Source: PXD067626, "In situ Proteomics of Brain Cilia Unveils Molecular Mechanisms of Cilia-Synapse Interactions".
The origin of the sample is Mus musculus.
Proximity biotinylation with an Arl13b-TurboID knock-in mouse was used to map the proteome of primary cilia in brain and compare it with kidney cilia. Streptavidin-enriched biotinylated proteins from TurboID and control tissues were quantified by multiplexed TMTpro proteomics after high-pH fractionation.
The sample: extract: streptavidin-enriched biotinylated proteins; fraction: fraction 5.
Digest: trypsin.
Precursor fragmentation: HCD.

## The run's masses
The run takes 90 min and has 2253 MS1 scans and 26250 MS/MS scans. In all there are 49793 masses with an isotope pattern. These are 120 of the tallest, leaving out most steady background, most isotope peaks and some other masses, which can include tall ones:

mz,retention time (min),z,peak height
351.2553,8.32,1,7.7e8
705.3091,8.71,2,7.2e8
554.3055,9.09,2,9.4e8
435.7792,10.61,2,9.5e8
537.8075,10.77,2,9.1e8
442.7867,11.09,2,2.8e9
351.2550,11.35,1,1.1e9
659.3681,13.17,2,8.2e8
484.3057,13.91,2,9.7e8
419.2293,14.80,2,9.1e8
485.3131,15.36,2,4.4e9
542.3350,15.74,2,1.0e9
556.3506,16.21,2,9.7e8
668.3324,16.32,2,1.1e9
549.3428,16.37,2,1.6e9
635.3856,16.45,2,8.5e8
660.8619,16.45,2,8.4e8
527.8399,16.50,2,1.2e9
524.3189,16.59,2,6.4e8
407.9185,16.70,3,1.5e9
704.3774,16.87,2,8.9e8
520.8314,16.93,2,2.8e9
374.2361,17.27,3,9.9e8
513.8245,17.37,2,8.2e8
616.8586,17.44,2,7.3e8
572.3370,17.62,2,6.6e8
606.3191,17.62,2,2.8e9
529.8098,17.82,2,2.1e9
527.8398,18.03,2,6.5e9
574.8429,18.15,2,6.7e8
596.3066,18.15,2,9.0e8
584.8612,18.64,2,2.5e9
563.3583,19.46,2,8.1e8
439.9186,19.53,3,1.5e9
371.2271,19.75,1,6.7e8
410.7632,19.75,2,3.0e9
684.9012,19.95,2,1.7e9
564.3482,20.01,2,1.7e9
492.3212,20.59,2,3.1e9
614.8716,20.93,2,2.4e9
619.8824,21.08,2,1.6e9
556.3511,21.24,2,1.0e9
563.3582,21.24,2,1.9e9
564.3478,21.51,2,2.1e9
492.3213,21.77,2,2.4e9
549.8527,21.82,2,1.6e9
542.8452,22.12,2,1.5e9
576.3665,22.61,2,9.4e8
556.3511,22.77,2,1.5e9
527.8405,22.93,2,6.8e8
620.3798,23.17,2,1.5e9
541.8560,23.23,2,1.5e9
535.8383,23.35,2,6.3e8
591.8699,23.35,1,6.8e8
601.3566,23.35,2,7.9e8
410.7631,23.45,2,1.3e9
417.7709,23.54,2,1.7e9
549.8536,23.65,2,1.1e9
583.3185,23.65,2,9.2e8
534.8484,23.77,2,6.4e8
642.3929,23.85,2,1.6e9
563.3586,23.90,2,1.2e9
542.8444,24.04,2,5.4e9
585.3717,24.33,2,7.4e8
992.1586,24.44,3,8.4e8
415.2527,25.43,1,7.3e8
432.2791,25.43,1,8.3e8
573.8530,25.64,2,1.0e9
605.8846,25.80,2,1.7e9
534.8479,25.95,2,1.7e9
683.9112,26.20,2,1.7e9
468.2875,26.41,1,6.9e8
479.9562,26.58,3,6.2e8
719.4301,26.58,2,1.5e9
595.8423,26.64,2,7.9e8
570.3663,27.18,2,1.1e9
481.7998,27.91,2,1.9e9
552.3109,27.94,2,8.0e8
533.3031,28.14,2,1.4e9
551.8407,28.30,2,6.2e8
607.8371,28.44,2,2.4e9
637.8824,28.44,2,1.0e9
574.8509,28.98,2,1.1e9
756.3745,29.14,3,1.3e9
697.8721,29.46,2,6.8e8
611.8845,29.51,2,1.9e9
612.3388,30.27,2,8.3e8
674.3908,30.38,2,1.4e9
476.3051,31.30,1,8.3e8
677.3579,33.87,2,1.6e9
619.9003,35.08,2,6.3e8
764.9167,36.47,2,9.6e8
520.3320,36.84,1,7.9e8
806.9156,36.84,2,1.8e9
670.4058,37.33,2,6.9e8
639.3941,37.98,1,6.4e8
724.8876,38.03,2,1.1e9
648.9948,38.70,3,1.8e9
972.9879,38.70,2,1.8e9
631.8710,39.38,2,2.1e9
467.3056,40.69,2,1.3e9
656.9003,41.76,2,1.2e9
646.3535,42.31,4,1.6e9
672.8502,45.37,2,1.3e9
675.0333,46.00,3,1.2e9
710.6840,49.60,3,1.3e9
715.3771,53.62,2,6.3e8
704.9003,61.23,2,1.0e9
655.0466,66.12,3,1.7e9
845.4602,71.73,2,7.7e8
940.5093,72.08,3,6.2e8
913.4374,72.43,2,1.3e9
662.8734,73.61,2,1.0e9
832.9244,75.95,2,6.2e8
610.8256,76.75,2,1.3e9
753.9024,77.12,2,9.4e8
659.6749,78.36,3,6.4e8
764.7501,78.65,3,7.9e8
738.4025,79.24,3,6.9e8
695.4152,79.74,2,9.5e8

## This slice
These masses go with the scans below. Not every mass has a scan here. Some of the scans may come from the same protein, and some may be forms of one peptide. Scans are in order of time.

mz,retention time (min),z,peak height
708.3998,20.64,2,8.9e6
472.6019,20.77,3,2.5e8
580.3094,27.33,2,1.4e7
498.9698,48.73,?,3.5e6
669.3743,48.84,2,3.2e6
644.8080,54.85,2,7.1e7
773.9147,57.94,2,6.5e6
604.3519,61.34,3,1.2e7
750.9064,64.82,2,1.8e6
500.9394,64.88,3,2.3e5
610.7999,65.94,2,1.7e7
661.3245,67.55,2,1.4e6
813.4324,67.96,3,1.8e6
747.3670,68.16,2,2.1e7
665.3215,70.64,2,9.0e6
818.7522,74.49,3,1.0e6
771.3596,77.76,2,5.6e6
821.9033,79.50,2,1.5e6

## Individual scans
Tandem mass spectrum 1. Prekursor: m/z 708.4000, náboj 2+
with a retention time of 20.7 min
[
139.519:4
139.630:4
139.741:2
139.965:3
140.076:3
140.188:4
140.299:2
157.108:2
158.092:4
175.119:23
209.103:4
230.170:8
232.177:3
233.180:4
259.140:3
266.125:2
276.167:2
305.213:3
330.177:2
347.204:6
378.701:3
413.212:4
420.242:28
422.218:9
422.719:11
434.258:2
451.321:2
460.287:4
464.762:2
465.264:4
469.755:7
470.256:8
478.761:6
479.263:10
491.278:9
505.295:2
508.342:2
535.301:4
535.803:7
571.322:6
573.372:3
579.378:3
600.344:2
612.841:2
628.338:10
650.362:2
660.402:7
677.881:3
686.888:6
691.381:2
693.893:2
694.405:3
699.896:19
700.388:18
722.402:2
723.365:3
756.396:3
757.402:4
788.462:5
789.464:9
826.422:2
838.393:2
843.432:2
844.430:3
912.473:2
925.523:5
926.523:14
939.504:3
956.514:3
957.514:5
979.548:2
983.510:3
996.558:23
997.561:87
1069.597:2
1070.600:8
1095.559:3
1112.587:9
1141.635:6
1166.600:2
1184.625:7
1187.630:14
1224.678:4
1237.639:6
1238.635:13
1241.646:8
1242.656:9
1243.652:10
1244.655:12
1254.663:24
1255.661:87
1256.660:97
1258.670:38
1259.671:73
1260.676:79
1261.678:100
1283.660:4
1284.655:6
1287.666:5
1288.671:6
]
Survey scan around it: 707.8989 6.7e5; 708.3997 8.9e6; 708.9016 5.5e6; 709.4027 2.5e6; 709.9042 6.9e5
Peak annotations:
- 157.11: y1-H2O
- 158.09: y1-NH3
- 175.12: y1
- 259.14: y2-NH3
- 276.17: y2
- 305.21: tag ion
- 330.18: y3-NH3
- 347.20: y3
- 413.21: b5-H2O^2+
- 420.24: b1
- 422.22: b5^2+
- 460.29: y4
- 469.76: b6-H2O^2+
- 478.76: b6^2+
- 491.28: b2
- 535.30: b7^2+
- 573.37: y5
- 600.34: a3
- 628.34: b3
- 660.40: y6
- 756.40: b4
- 788.46: y7
- 843.43: b5
- 844.43: b5 isotope
- 925.52: y8
- 956.51: b6
- 996.56: y9
- 1069.60: b7
Match: (+304.21)-DAHQSLLATR
Confidence: confident
Protein: Pyruvate carboxylase, mitochondrial (Pc, Q05920)

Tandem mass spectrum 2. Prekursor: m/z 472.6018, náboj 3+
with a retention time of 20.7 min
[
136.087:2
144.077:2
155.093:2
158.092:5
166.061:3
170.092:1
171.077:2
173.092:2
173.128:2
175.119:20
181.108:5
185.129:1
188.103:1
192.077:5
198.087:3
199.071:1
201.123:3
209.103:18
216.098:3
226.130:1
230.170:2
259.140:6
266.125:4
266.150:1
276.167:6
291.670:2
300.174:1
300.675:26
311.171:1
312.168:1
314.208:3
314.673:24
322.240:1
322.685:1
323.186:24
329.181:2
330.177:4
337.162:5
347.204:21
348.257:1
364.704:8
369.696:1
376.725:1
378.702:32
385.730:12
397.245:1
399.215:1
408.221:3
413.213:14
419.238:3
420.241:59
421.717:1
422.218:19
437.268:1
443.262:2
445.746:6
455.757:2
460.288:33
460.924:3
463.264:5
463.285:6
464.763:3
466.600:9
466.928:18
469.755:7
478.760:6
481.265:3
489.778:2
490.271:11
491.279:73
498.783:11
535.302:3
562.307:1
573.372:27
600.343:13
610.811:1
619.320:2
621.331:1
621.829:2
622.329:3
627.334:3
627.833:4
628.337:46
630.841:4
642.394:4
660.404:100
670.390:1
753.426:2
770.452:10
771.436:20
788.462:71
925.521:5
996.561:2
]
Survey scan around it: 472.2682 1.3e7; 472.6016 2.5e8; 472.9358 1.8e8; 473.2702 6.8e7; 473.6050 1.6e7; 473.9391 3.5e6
Same neutral mass as scan 1, at another charge and at about the same time. The peaks in common include scan 1's y2, y3, y4, y5, y6, y7, y8 and y9.
Peak annotations:
- 158.09: y1-NH3
- 173.09: AT internal
- 173.13: SL-CO internal
- 175.12: y1
- 181.11: AH-CO internal
- 185.13: LA internal
- 188.10: QS-CO internal
- 198.09: QS-H2O internal
- 201.12: SL internal
- 209.10: AH internal
- 216.10: QS internal
- 259.14: y2-NH3
- 266.13: HQ internal
- 276.17: y2
- 311.17: QSL-H2O internal
- 314.21: SLL internal
- 314.67: b3^2+
- 329.18: QSL internal
- 330.18: y3-NH3
- 337.16: AHQ internal
- 347.20: y3
- 369.70: b4-H2O^2+
- 378.70: b4^2+
- 385.73: y7-H2O^2+
- 413.21: b5-H2O^2+
- 420.24: b1
- 422.22: b5^2+
- 443.26: y4-NH3
- 460.29: y4
- 463.26: y8^2+
- 463.29: a2
- 466.60: precursor-H2O^3+
- 466.93: precursor-NH3^3+
- 469.76: b6-H2O^2+
- 478.76: b6^2+
- 489.78: y9-H2O^2+
- 490.27: y9-NH3^2+
- 491.28: b2
- 498.78: y9^2+
- 535.30: b7^2+
- 562.31: b8-NH3^2+
- 573.37: y5
- 600.34: a3
- 628.34: b3
- 642.39: y6-H2O
- 660.40: y6
- 770.45: y7-H2O
- 771.44: y7-NH3
- 788.46: y7
- 925.52: y8
- 996.56: y9
Match: (+304.21)-DAHQSLLATR
Confidence: confident
Protein: Pyruvate carboxylase, mitochondrial (Pc, Q05920)

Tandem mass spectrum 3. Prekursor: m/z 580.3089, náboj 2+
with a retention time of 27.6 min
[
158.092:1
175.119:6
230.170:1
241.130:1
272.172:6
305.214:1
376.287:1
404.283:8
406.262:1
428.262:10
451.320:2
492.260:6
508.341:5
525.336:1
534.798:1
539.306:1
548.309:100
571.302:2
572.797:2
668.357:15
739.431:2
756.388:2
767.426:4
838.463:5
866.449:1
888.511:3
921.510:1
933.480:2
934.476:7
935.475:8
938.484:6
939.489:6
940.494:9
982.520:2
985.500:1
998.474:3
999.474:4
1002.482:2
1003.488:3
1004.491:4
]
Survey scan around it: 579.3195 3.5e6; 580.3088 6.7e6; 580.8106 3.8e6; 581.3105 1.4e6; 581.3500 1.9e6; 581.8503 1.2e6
Peak annotations:
- 158.09: y1-NH3
- 175.12: y1
- 305.21: tag ion
- 406.26: b1
- 428.26: y4-CH4SO
- 492.26: y4
- 525.34: a2
- 548.31: precursor-CH4SO^2+
- 571.30: precursor-H2O^2+
- 668.36: b3
- 739.43: a4
- 767.43: b4
- 838.46: b5
- 985.50: b6
Match: (+304.21)-TFDVAM(+15.99)R
Confidence: confident
Protein: Pyruvate carboxylase, mitochondrial (Pc, Q05920)

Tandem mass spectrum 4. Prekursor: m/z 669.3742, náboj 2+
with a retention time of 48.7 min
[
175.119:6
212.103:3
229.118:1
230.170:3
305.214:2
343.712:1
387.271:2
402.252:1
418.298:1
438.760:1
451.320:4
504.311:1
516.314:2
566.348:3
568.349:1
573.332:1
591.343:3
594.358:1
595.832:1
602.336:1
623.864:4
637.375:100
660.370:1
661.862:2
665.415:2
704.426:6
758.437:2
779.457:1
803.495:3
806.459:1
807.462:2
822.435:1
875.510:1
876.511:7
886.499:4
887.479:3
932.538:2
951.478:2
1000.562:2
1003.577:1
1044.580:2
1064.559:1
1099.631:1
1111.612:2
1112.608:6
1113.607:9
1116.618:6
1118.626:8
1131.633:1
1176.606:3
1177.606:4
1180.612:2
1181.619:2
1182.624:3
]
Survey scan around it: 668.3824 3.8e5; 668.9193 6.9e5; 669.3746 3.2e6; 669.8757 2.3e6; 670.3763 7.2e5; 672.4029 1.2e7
Peak annotations:
- 175.12: y1
- 305.21: tag ion
- 387.27: y3
- 516.31: y4
- 594.36: a3
- 637.38: precursor-CH4SO^2+
- 660.37: precursor-H2O^2+
- 758.44: b5-CH4SO
- 822.44: b5
- 886.50: y8
- 887.48: b6-CH4SO
- 951.48: b6
- 1000.56: b7-CH4SO
- 1064.56: b7
- 1099.63: b8-CH4SO
Match: (+304.21)-M(+15.99)GLAEELVR
Confidence: likely
Protein: Pyruvate carboxylase, mitochondrial (Pc, Q05920), if the peptide is right

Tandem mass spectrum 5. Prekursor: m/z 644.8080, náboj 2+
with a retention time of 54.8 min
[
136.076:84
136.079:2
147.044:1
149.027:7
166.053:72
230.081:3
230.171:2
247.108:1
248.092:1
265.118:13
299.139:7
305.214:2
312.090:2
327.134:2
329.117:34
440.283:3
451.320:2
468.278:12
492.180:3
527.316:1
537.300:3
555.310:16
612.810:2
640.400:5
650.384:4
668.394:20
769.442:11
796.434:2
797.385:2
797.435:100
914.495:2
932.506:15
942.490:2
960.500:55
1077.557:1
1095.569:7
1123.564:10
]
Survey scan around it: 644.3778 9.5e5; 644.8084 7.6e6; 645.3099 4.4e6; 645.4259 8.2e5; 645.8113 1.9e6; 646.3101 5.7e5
Peak annotations:
- 136.08: Imm-Y
- 166.05: y1
- 265.12: y2-CH4SO
- 299.14: YY-CO internal
- 305.21: tag ion
- 327.13: YY internal
- 329.12: y2
- 440.28: a1
- 468.28: b1
- 492.18: y3
- 527.32: a2
- 537.30: b2-H2O
- 555.31: b2
- 612.81: precursor-CH4SO^2+
- 640.40: a3
- 650.38: b3-H2O
- 668.39: b3
- 769.44: a4
- 797.44: b4
- 932.51: a5
- 942.49: b5-H2O
- 960.50: b5
- 1095.57: a6
- 1123.56: b6
Match: (+304.21)-YSLEYYM(+15.99)
Confidence: confident
Protein: Pyruvate carboxylase, mitochondrial (Pc, Q05920)

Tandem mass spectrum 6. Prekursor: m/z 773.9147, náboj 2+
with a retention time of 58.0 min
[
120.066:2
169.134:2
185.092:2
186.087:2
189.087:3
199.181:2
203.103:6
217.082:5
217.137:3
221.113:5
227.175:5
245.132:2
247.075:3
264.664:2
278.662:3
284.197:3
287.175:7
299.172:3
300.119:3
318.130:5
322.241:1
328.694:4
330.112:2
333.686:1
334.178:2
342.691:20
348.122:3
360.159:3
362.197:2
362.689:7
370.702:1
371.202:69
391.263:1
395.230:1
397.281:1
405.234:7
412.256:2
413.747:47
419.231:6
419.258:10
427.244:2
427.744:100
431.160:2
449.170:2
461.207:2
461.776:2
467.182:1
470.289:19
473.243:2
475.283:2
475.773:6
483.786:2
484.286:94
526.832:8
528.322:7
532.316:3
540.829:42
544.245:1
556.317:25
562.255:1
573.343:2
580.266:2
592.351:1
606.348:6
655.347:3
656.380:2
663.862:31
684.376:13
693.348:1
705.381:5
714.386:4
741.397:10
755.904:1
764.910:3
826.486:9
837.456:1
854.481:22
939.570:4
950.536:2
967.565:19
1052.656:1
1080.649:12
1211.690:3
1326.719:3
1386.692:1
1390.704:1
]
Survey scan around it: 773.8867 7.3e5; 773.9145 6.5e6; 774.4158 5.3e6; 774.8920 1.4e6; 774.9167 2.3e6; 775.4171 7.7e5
Peak annotations:
- 120.07: y1
- 186.09: QG internal
- 189.09: DT-CO internal
- 199.18: LL-CO internal
- 203.10: y2-H2O
- 217.08: DT internal
- 217.14: LM-CO internal
- 221.11: y2
- 227.18: LL internal
- 245.13: LM internal
- 247.08: MD internal
- 284.20: GLL internal
- 299.17: QGL internal
- 318.13: y3-H2O
- 330.11: MDT-H2O internal
- 348.12: MDT internal
- 360.16: LMD internal
- 391.26: a1
- 397.28: GLLL internal
- 412.26: QGLL internal
- 419.23: b5-NH3^2+
- 419.26: b1
- 427.74: b5^2+
- 449.17: y4-H2O
- 461.21: LMDT internal
- 467.18: y4
- 473.24: LLMD internal
- 475.28: b6-H2O^2+
- 475.77: b6-NH3^2+
- 484.29: b6^2+
- 528.32: a2
- 532.32: b7-NH3^2+
- 540.83: b7^2+
- 556.32: b2
- 562.26: y5-H2O
- 580.27: y5
- 606.35: b8^2+
- 655.35: b9-NH3^2+
- 656.38: a3
- 663.86: b9^2+
- 684.38: b3
- 693.35: y6
- 705.38: b10-H2O^2+
- 714.39: b10^2+
- 741.40: b4
- 764.91: precursor-H2O^2+
- 826.49: a5
- 837.46: b5-NH3
- 854.48: b5
- 939.57: a6
- 950.54: b6-NH3
- 967.57: b6
- 1052.66: a7
- 1080.65: b7
- 1211.69: b8
- 1326.72: b9
Match: (+304.21)-NHQGLLLMDTT
Confidence: confident
Protein: Pyruvate carboxylase, mitochondrial (Pc, Q05920)

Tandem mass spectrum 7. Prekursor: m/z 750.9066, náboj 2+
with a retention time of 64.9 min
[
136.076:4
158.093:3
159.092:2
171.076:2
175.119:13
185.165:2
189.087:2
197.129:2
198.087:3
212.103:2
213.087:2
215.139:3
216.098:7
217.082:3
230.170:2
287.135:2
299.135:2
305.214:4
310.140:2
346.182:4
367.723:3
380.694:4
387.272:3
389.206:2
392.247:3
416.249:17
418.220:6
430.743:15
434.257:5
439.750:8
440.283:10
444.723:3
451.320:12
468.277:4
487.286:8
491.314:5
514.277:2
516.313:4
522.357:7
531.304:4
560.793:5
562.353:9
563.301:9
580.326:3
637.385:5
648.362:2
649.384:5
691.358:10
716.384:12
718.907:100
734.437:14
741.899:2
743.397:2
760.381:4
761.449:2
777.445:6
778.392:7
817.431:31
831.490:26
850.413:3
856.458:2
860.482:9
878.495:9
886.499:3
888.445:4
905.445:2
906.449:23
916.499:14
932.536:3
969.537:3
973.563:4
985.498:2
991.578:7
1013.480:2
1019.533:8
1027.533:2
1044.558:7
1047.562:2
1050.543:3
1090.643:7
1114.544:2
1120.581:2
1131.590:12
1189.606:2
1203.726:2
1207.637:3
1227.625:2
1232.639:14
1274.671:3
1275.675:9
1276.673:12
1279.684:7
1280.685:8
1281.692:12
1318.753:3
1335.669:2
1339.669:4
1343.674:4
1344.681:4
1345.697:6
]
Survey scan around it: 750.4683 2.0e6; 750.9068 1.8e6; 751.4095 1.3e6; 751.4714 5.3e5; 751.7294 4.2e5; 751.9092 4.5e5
Peak annotations:
- 136.08: Imm-Y
- 158.09: y1-NH3
- 175.12: y1
- 305.21: tag ion
- 387.27: y3
- 440.28: a1
- 468.28: b1
- 516.31: y4
- 718.91: precursor-CH4SO^2+
- 741.90: precursor-H2O^2+
- 856.46: b5
- 886.50: y8
- 969.54: y9-CH4SO
- 985.50: b6
- 1050.54: b7-CH4SO
- 1114.54: b7
- 1227.63: b8
Match: (+304.21)-YM(+15.99)GLAEELVR
Confidence: probable
Protein: Pyruvate carboxylase, mitochondrial (Pc, Q05920)

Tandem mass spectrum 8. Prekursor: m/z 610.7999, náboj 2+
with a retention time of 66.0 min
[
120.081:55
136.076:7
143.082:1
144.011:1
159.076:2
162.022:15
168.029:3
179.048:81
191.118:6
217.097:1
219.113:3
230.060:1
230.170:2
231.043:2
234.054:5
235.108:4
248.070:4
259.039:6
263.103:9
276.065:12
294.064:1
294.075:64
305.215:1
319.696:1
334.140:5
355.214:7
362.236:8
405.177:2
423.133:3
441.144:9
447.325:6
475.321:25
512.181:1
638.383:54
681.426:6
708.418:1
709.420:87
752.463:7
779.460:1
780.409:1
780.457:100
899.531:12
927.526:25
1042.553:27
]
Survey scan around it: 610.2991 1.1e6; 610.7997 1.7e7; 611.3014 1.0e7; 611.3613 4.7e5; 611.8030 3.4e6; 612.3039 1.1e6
Peak annotations:
- 120.08: Imm-F
- 136.08: Imm-Y
- 143.08: AA internal
- 179.05: y1
- 191.12: AF-CO internal
- 219.11: AF internal
- 235.11: YA internal
- 263.10: FD internal
- 276.07: y2-H2O
- 294.08: y2
- 305.22: tag ion
- 334.14: AFD internal
- 362.24: b1
- 405.18: AAFD internal
- 423.13: y3-H2O
- 441.14: y3
- 447.33: a2
- 475.32: b2
- 512.18: y4
- 638.38: b3
- 681.43: a4
- 709.42: b4
- 752.46: a5
- 780.46: b5
- 899.53: a6
- 927.53: b6
- 1042.55: b7
Match: (+304.21)-GLYAAFDC(+57.02)
Confidence: confident
Protein: Pyruvate carboxylase, mitochondrial (Pc, Q05920)

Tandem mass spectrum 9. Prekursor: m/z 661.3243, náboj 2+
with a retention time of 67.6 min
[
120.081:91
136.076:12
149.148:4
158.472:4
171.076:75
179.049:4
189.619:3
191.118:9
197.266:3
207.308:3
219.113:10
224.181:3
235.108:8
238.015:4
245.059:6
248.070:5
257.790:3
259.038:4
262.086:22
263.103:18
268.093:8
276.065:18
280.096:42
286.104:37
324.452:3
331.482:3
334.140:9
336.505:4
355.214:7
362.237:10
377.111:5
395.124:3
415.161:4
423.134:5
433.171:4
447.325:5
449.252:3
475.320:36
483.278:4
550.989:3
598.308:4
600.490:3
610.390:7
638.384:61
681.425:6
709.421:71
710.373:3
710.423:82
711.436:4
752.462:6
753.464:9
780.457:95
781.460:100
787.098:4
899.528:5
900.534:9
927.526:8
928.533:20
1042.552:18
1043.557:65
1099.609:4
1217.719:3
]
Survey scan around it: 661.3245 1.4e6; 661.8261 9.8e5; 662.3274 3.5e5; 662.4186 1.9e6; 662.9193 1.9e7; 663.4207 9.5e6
Relative to scan 8, this peptide measures about 101.05 Da heavier. The peaks in common include that scan's b1, b2, b3, b4, b5, b6 and b7. Shifted by that mass: that scan's y1 to 280.10 (y2 here), y2 to 395.12 (y3 here).
Peak annotations:
- 120.08: Imm-F
- 136.08: Imm-Y
- 191.12: AF-CO internal
- 219.11: AF internal
- 235.11: YA internal
- 248.07: DC(+57.02)-CO internal
- 262.09: y2-H2O
- 263.10: FD internal
- 276.07: DC(+57.02) internal
- 280.10: y2
- 334.14: AFD internal
- 362.24: b1
- 377.11: y3-H2O
- 395.12: y3
- 423.13: FDC(+57.02) internal
- 447.33: a2
- 475.32: b2
- 610.39: a3
- 638.38: b3
- 681.43: a4
- 709.42: b4
- 752.46: a5
- 780.46: b5
- 899.53: a6
- 927.53: b6
- 1042.55: b7
Match: (+304.21)-GLYAAFDC(+57.02)T
Confidence: confident
Protein: Pyruvate carboxylase, mitochondrial (Pc, Q05920)

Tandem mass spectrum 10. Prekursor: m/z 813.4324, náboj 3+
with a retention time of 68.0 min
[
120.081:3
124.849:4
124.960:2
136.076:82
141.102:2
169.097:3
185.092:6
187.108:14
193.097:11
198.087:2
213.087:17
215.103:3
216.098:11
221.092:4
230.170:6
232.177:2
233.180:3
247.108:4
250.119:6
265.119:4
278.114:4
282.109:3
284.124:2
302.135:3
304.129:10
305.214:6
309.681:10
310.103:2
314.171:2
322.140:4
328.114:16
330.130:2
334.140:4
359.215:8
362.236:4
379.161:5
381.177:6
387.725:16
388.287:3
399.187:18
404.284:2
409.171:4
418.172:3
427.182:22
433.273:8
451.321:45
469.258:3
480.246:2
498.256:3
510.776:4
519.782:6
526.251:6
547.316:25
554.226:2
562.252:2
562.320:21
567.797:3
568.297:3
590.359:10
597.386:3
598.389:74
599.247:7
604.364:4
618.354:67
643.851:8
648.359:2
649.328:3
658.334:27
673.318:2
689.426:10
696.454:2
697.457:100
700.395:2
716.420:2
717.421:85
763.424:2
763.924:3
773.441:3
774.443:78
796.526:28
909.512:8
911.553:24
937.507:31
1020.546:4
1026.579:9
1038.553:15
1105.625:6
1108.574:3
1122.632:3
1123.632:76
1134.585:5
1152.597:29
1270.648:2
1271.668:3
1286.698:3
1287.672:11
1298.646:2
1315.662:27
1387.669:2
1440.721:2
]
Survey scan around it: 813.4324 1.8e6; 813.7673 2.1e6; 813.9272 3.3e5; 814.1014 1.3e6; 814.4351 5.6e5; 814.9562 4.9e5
Peak annotations:
- 120.08: Imm-F
- 136.08: Imm-Y
- 185.09: PD-CO internal
- 187.11: N(+0.98)V-CO internal
- 193.10: GY-CO internal
- 198.09: TN-H2O internal
- 213.09: PD internal
- 215.10: N(+0.98)V internal
- 216.10: TN internal
- 221.09: GY internal
- 247.11: YT-H2O internal
- 250.12: NY-CO internal
- 265.12: YT internal
- 278.11: NY internal
- 304.13: GYT-H2O internal
- 305.21: tag ion
- 314.17: N(+0.98)VV internal
- 322.14: GYT internal
- 328.11: PDN(+0.98) internal
- 330.13: DN(+0.98)V internal
- 362.24: b1
- 379.16: YTN internal
- 427.18: PDN(+0.98)V internal
- 433.27: b2
- 451.32: y1
- 526.25: PDN(+0.98)VV internal
- 547.32: b3
- 562.32: y7^2+
- 590.36: a4
- 598.39: y2
- 618.35: b4
- 643.85: y8^2+
- 673.32: PDN(+0.98)VVF internal
- 689.43: a5
- 697.46: y3
- 700.40: b5-NH3
- 717.42: b5
- 774.44: b6
- 796.53: y4
- 909.51: a7
- 911.55: y5
- 937.51: b7
- 1020.55: b8-H2O
- 1026.58: y6
- 1038.55: b8
- 1105.63: y7-H2O
- 1123.63: y7
- 1134.59: b9-H2O
- 1152.60: b9
- 1286.70: y8
- 1287.67: a10
- 1298.65: b10-NH3
- 1315.66: b10
Match: (+304.21)-GANAVGYTNYPDN(+0.98)VVFK(+304.21)
Confidence: confident
Protein: Pyruvate carboxylase, mitochondrial (Pc, Q05920)

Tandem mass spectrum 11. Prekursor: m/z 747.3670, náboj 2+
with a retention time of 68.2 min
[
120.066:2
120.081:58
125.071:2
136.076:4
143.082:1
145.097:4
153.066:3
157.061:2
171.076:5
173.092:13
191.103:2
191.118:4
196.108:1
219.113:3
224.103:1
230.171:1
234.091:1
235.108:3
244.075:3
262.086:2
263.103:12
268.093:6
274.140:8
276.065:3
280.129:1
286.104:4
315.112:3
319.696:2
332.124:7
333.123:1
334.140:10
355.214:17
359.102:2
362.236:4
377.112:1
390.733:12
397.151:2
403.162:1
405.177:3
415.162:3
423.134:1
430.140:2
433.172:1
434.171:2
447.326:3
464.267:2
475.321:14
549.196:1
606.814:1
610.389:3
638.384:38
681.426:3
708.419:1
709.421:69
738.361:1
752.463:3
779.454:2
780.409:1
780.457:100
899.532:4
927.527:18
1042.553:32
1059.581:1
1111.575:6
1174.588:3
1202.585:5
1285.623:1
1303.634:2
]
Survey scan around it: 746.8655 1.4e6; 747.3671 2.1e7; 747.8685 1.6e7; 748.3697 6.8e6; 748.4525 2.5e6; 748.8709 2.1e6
Relative to scan 9, the neutral mass is about 172.09 Da heavier. The peaks in common include that scan's b1, b2, b3, b4, b5, b6 and b7.
Peak annotations:
- 120.07: y1
- 120.08: Imm-F
- 136.08: Imm-Y
- 143.08: AA internal
- 173.09: y2-H2O
- 191.10: y2
- 191.12: AF-CO internal
- 219.11: AF internal
- 234.09: C(+57.02)T-CO internal
- 235.11: YA internal
- 244.08: C(+57.02)T-H2O internal
- 262.09: C(+57.02)T internal
- 263.10: FD internal
- 274.14: y3-H2O
- 276.07: DC(+57.02) internal
- 315.11: C(+57.02)TA-H2O internal
- 333.12: C(+57.02)TA internal
- 334.14: AFD internal
- 359.10: DC(+57.02)T-H2O internal
- 362.24: b1
- 377.11: DC(+57.02)T internal
- 405.18: AAFD internal
- 423.13: FDC(+57.02) internal
- 434.17: y4-H2O
- 447.33: a2
- 475.32: b2
- 549.20: y5-H2O
- 610.39: a3
- 638.38: b3
- 681.43: a4
- 709.42: b4
- 738.36: precursor-H2O^2+
- 752.46: a5
- 780.46: b5
- 899.53: a6
- 927.53: b6
- 1042.55: b7
- 1174.59: a8
- 1202.59: b8
- 1285.62: b9-H2O
- 1303.63: b9
Match: (+304.21)-GLYAAFDC(+57.02)TAT
Confidence: confident
Protein: Pyruvate carboxylase, mitochondrial (Pc, Q05920)

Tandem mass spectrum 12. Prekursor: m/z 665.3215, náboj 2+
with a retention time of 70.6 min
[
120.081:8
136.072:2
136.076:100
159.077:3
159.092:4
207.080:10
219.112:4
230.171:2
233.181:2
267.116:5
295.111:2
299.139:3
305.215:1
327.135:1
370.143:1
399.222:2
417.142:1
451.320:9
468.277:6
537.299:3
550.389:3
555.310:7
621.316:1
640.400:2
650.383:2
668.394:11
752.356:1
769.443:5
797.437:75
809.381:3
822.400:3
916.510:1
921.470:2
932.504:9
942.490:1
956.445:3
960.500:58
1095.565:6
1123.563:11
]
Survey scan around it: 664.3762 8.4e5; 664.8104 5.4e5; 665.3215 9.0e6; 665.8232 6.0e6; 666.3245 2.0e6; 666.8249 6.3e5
Compared with scan 5, this peptide measures about 41.03 Da heavier. Shared peaks include that scan's b1, b2, b3, b4, b5 and b6. Moved by the same mass: scan 5's y1 to 207.08 (y2 here), y2 to 370.14 (y3 here).
Peak annotations:
- 136.08: Imm-Y
- 207.08: y2
- 267.12: YM-CO internal
- 295.11: YM internal
- 299.14: YY-CO internal
- 305.22: tag ion
- 327.14: YY internal
- 370.14: y3
- 468.28: b1
- 537.30: b2-H2O
- 555.31: b2
- 640.40: a3
- 650.38: b3-H2O
- 668.39: b3
- 769.44: a4
- 797.44: b4
- 932.50: a5
- 942.49: b5-H2O
- 960.50: b5
- 1095.57: a6
- 1123.56: b6
Match: (+304.21)-YSLEYYMG
Confidence: confident
Protein: Pyruvate carboxylase, mitochondrial (Pc, Q05920)

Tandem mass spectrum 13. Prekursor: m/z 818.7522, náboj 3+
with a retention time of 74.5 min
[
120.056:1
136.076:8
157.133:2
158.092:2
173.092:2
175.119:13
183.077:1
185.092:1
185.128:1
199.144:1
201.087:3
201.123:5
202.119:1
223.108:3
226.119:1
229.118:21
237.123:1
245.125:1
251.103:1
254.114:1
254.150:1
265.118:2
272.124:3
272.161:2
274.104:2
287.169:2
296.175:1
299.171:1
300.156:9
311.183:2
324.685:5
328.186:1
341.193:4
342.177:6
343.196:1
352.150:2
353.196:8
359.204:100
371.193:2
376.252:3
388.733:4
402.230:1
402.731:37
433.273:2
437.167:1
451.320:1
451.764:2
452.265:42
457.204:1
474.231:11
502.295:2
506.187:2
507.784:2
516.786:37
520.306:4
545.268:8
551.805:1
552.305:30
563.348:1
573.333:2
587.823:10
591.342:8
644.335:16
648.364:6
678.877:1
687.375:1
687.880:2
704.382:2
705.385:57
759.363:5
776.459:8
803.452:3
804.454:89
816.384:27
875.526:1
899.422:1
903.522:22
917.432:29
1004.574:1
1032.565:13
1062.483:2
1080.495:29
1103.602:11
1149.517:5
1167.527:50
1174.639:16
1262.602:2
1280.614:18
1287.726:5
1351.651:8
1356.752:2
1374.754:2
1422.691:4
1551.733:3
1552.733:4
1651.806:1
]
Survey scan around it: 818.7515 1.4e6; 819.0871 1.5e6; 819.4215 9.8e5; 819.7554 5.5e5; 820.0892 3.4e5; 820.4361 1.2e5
Peak annotations:
- 136.08: Imm-Y
- 157.13: AI-CO internal
- 158.09: y1-NH3
- 173.09: EA-CO internal
- 175.12: y1
- 183.08: EA-H2O internal
- 185.09: PS internal
- 185.13: AI internal
- 199.14: VV internal
- 201.09: EA internal
- 201.12: IS internal
- 223.11: SY-CO internal
- 229.12: VE internal
- 237.12: YT-CO internal
- 245.13: y2-NH3
- 251.10: SY internal
- 254.11: EAA-H2O internal
- 254.15: AIS-H2O internal
- 265.12: YT internal
- 272.12: EAA internal
- 272.16: AIS internal
- 274.10: TGD internal
- 300.16: VEA internal
- 328.19: VVE internal
- 341.19: y3-H2O
- 342.18: y3-NH3
- 343.20: AAIS internal
- 352.15: SYT internal
- 359.20: y3
- 371.19: VEAA internal
- 376.25: b1
- 433.27: b2
- 437.17: YTGD internal
- 457.20: y4-NH3
- 474.23: y4
- 502.30: b3-H2O
- 520.31: b3
- 545.27: y5
- 563.35: a4
- 573.33: b4-H2O
- 591.34: b4
- 644.34: y6
- 648.36: b5
- 687.38: b6-H2O
- 705.39: b6
- 759.36: y7
- 776.46: a7
- 804.45: b7
- 816.38: y8
- 875.53: a8
- 899.42: y9-H2O
- 903.52: b8
- 917.43: y9
- 1004.57: a9
- 1032.57: b9
- 1062.48: y10-H2O
- 1080.50: y10
- 1103.60: b10
- 1149.52: y11-H2O
- 1167.53: y11
- 1174.64: b11
- 1262.60: y12-H2O
- 1280.61: y12
- 1287.73: b12
- 1351.65: y13
- 1356.75: b13-H2O
- 1374.75: b13
- 1422.69: y14
- 1551.73: y15
- 1552.73: y15 isotope
Match: (+304.21)-AGSAGGVVEAAISYTGDVADPSR
Confidence: confident
Protein: Pyruvate carboxylase, mitochondrial (Pc, Q05920)

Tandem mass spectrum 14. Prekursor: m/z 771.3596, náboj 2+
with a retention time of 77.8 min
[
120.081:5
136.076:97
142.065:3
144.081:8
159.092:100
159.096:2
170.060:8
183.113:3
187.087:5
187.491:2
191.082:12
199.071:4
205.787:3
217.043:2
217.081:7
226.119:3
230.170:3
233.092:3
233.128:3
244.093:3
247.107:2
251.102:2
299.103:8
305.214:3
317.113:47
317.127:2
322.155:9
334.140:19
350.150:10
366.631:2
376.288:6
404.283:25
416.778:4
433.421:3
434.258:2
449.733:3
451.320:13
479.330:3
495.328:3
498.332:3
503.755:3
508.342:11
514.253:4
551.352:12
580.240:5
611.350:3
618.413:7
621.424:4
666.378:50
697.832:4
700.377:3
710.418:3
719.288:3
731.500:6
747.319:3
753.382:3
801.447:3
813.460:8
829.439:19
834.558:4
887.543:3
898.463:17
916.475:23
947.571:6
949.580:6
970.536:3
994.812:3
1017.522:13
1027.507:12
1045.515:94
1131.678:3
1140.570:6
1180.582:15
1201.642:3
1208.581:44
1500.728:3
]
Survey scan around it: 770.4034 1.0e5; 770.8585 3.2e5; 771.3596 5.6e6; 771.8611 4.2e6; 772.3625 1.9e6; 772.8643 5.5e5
Peak annotations:
- 120.08: Imm-F
- 136.08: Imm-Y
- 159.09: Imm-W
- 199.07: SE-H2O internal
- 217.08: SE internal
- 233.09: YS-H2O internal
- 251.10: YS internal
- 305.21: tag ion
- 322.16: YW-CO internal
- 334.14: y2
- 350.15: YW internal
- 376.29: a1
- 404.28: b1
- 551.35: b2
- 666.38: b3
- 801.45: a4
- 829.44: b4
- 898.46: b5-H2O
- 916.48: b5
- 1017.52: a6
- 1027.51: b6-H2O
- 1045.52: b6
- 1180.58: a7
- 1208.58: b7
Match: (+304.21)-VFDYSEYWE
Confidence: confident
Protein: Pyruvate carboxylase, mitochondrial (Pc, Q05920)

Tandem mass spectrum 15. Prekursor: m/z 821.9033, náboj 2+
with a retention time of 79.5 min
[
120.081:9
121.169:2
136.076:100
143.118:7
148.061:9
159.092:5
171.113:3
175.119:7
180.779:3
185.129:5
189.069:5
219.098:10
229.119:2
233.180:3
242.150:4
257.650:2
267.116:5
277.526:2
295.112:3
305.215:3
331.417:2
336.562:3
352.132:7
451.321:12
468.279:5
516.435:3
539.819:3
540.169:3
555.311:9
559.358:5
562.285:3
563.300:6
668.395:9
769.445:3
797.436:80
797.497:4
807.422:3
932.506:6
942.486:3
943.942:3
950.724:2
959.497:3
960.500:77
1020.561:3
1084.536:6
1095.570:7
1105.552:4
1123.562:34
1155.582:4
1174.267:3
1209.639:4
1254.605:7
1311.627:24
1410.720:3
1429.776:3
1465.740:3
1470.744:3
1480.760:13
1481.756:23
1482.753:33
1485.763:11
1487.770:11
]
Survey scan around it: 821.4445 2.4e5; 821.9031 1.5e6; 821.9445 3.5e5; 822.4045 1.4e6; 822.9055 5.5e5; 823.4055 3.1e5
Against scan 12, this peptide measures about 313.16 Da heavier. Recurring here: that scan's b1, b2, b3, b4, b5 and b6.
Peak annotations:
- 136.08: Imm-Y
- 143.12: GL-CO internal
- 148.06: y1
- 171.11: GL internal
- 185.13: LA internal
- 189.07: MG internal
- 219.10: y2
- 242.15: GLA internal
- 267.12: YM-CO internal
- 295.11: YM internal
- 305.22: tag ion
- 352.13: YMG internal
- 468.28: b1
- 555.31: b2
- 668.40: b3
- 769.45: a4
- 797.44: b4
- 932.51: a5
- 942.49: b5-H2O
- 960.50: b5
- 1095.57: a6
- 1105.55: b6-H2O
- 1123.56: b6
- 1254.61: b7
- 1311.63: b8
Match: (+304.21)-YSLEYYMGLAE
Confidence: confident
Protein: Pyruvate carboxylase, mitochondrial (Pc, Q05920)

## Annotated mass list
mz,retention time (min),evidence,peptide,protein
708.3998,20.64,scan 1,(+304.21)-DAHQSLLATR,Pc
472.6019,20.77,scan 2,(+304.21)-DAHQSLLATR,Pc
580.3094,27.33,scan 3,(+304.21)-TFDVAM(+15.99)R,Pc
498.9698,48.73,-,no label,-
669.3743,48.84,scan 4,(+304.21)-M(+15.99)GLAEELVR (uncertain),"Pc, if the peptide is right"
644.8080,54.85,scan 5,(+304.21)-YSLEYYM(+15.99),Pc
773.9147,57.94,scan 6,(+304.21)-NHQGLLLMDTT,Pc
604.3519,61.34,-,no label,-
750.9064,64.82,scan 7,(+304.21)-YM(+15.99)GLAEELVR,Pc
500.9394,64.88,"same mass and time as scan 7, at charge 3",(+304.21)-YM(+15.99)GLAEELVR,Pc
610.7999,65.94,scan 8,(+304.21)-GLYAAFDC(+57.02),Pc
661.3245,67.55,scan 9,(+304.21)-GLYAAFDC(+57.02)T,Pc
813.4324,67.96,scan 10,(+304.21)-GANAVGYTNYPDN(+0.98)VVFK(+304.21),Pc
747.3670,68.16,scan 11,(+304.21)-GLYAAFDC(+57.02)TAT,Pc
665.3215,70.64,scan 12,(+304.21)-YSLEYYMG,Pc
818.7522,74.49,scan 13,(+304.21)-AGSAGGVVEAAISYTGDVADPSR,Pc
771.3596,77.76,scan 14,(+304.21)-VFDYSEYWE,Pc
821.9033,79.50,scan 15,(+304.21)-YSLEYYMGLAE,Pc

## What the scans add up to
- Scans 1, 2, 3, 5, 6, 7, 8, 9, 10, 11, 12, 13, 14 and 15: 13 peptides of Pyruvate carboxylase, mitochondrial (Pc, Q05920). These scans cover residues 559-569, 572-581, 611-617, 645-661, 693-715, 718-732, 831-839 and 843-853 of its 1178 residues. Scan 4 may belong here too.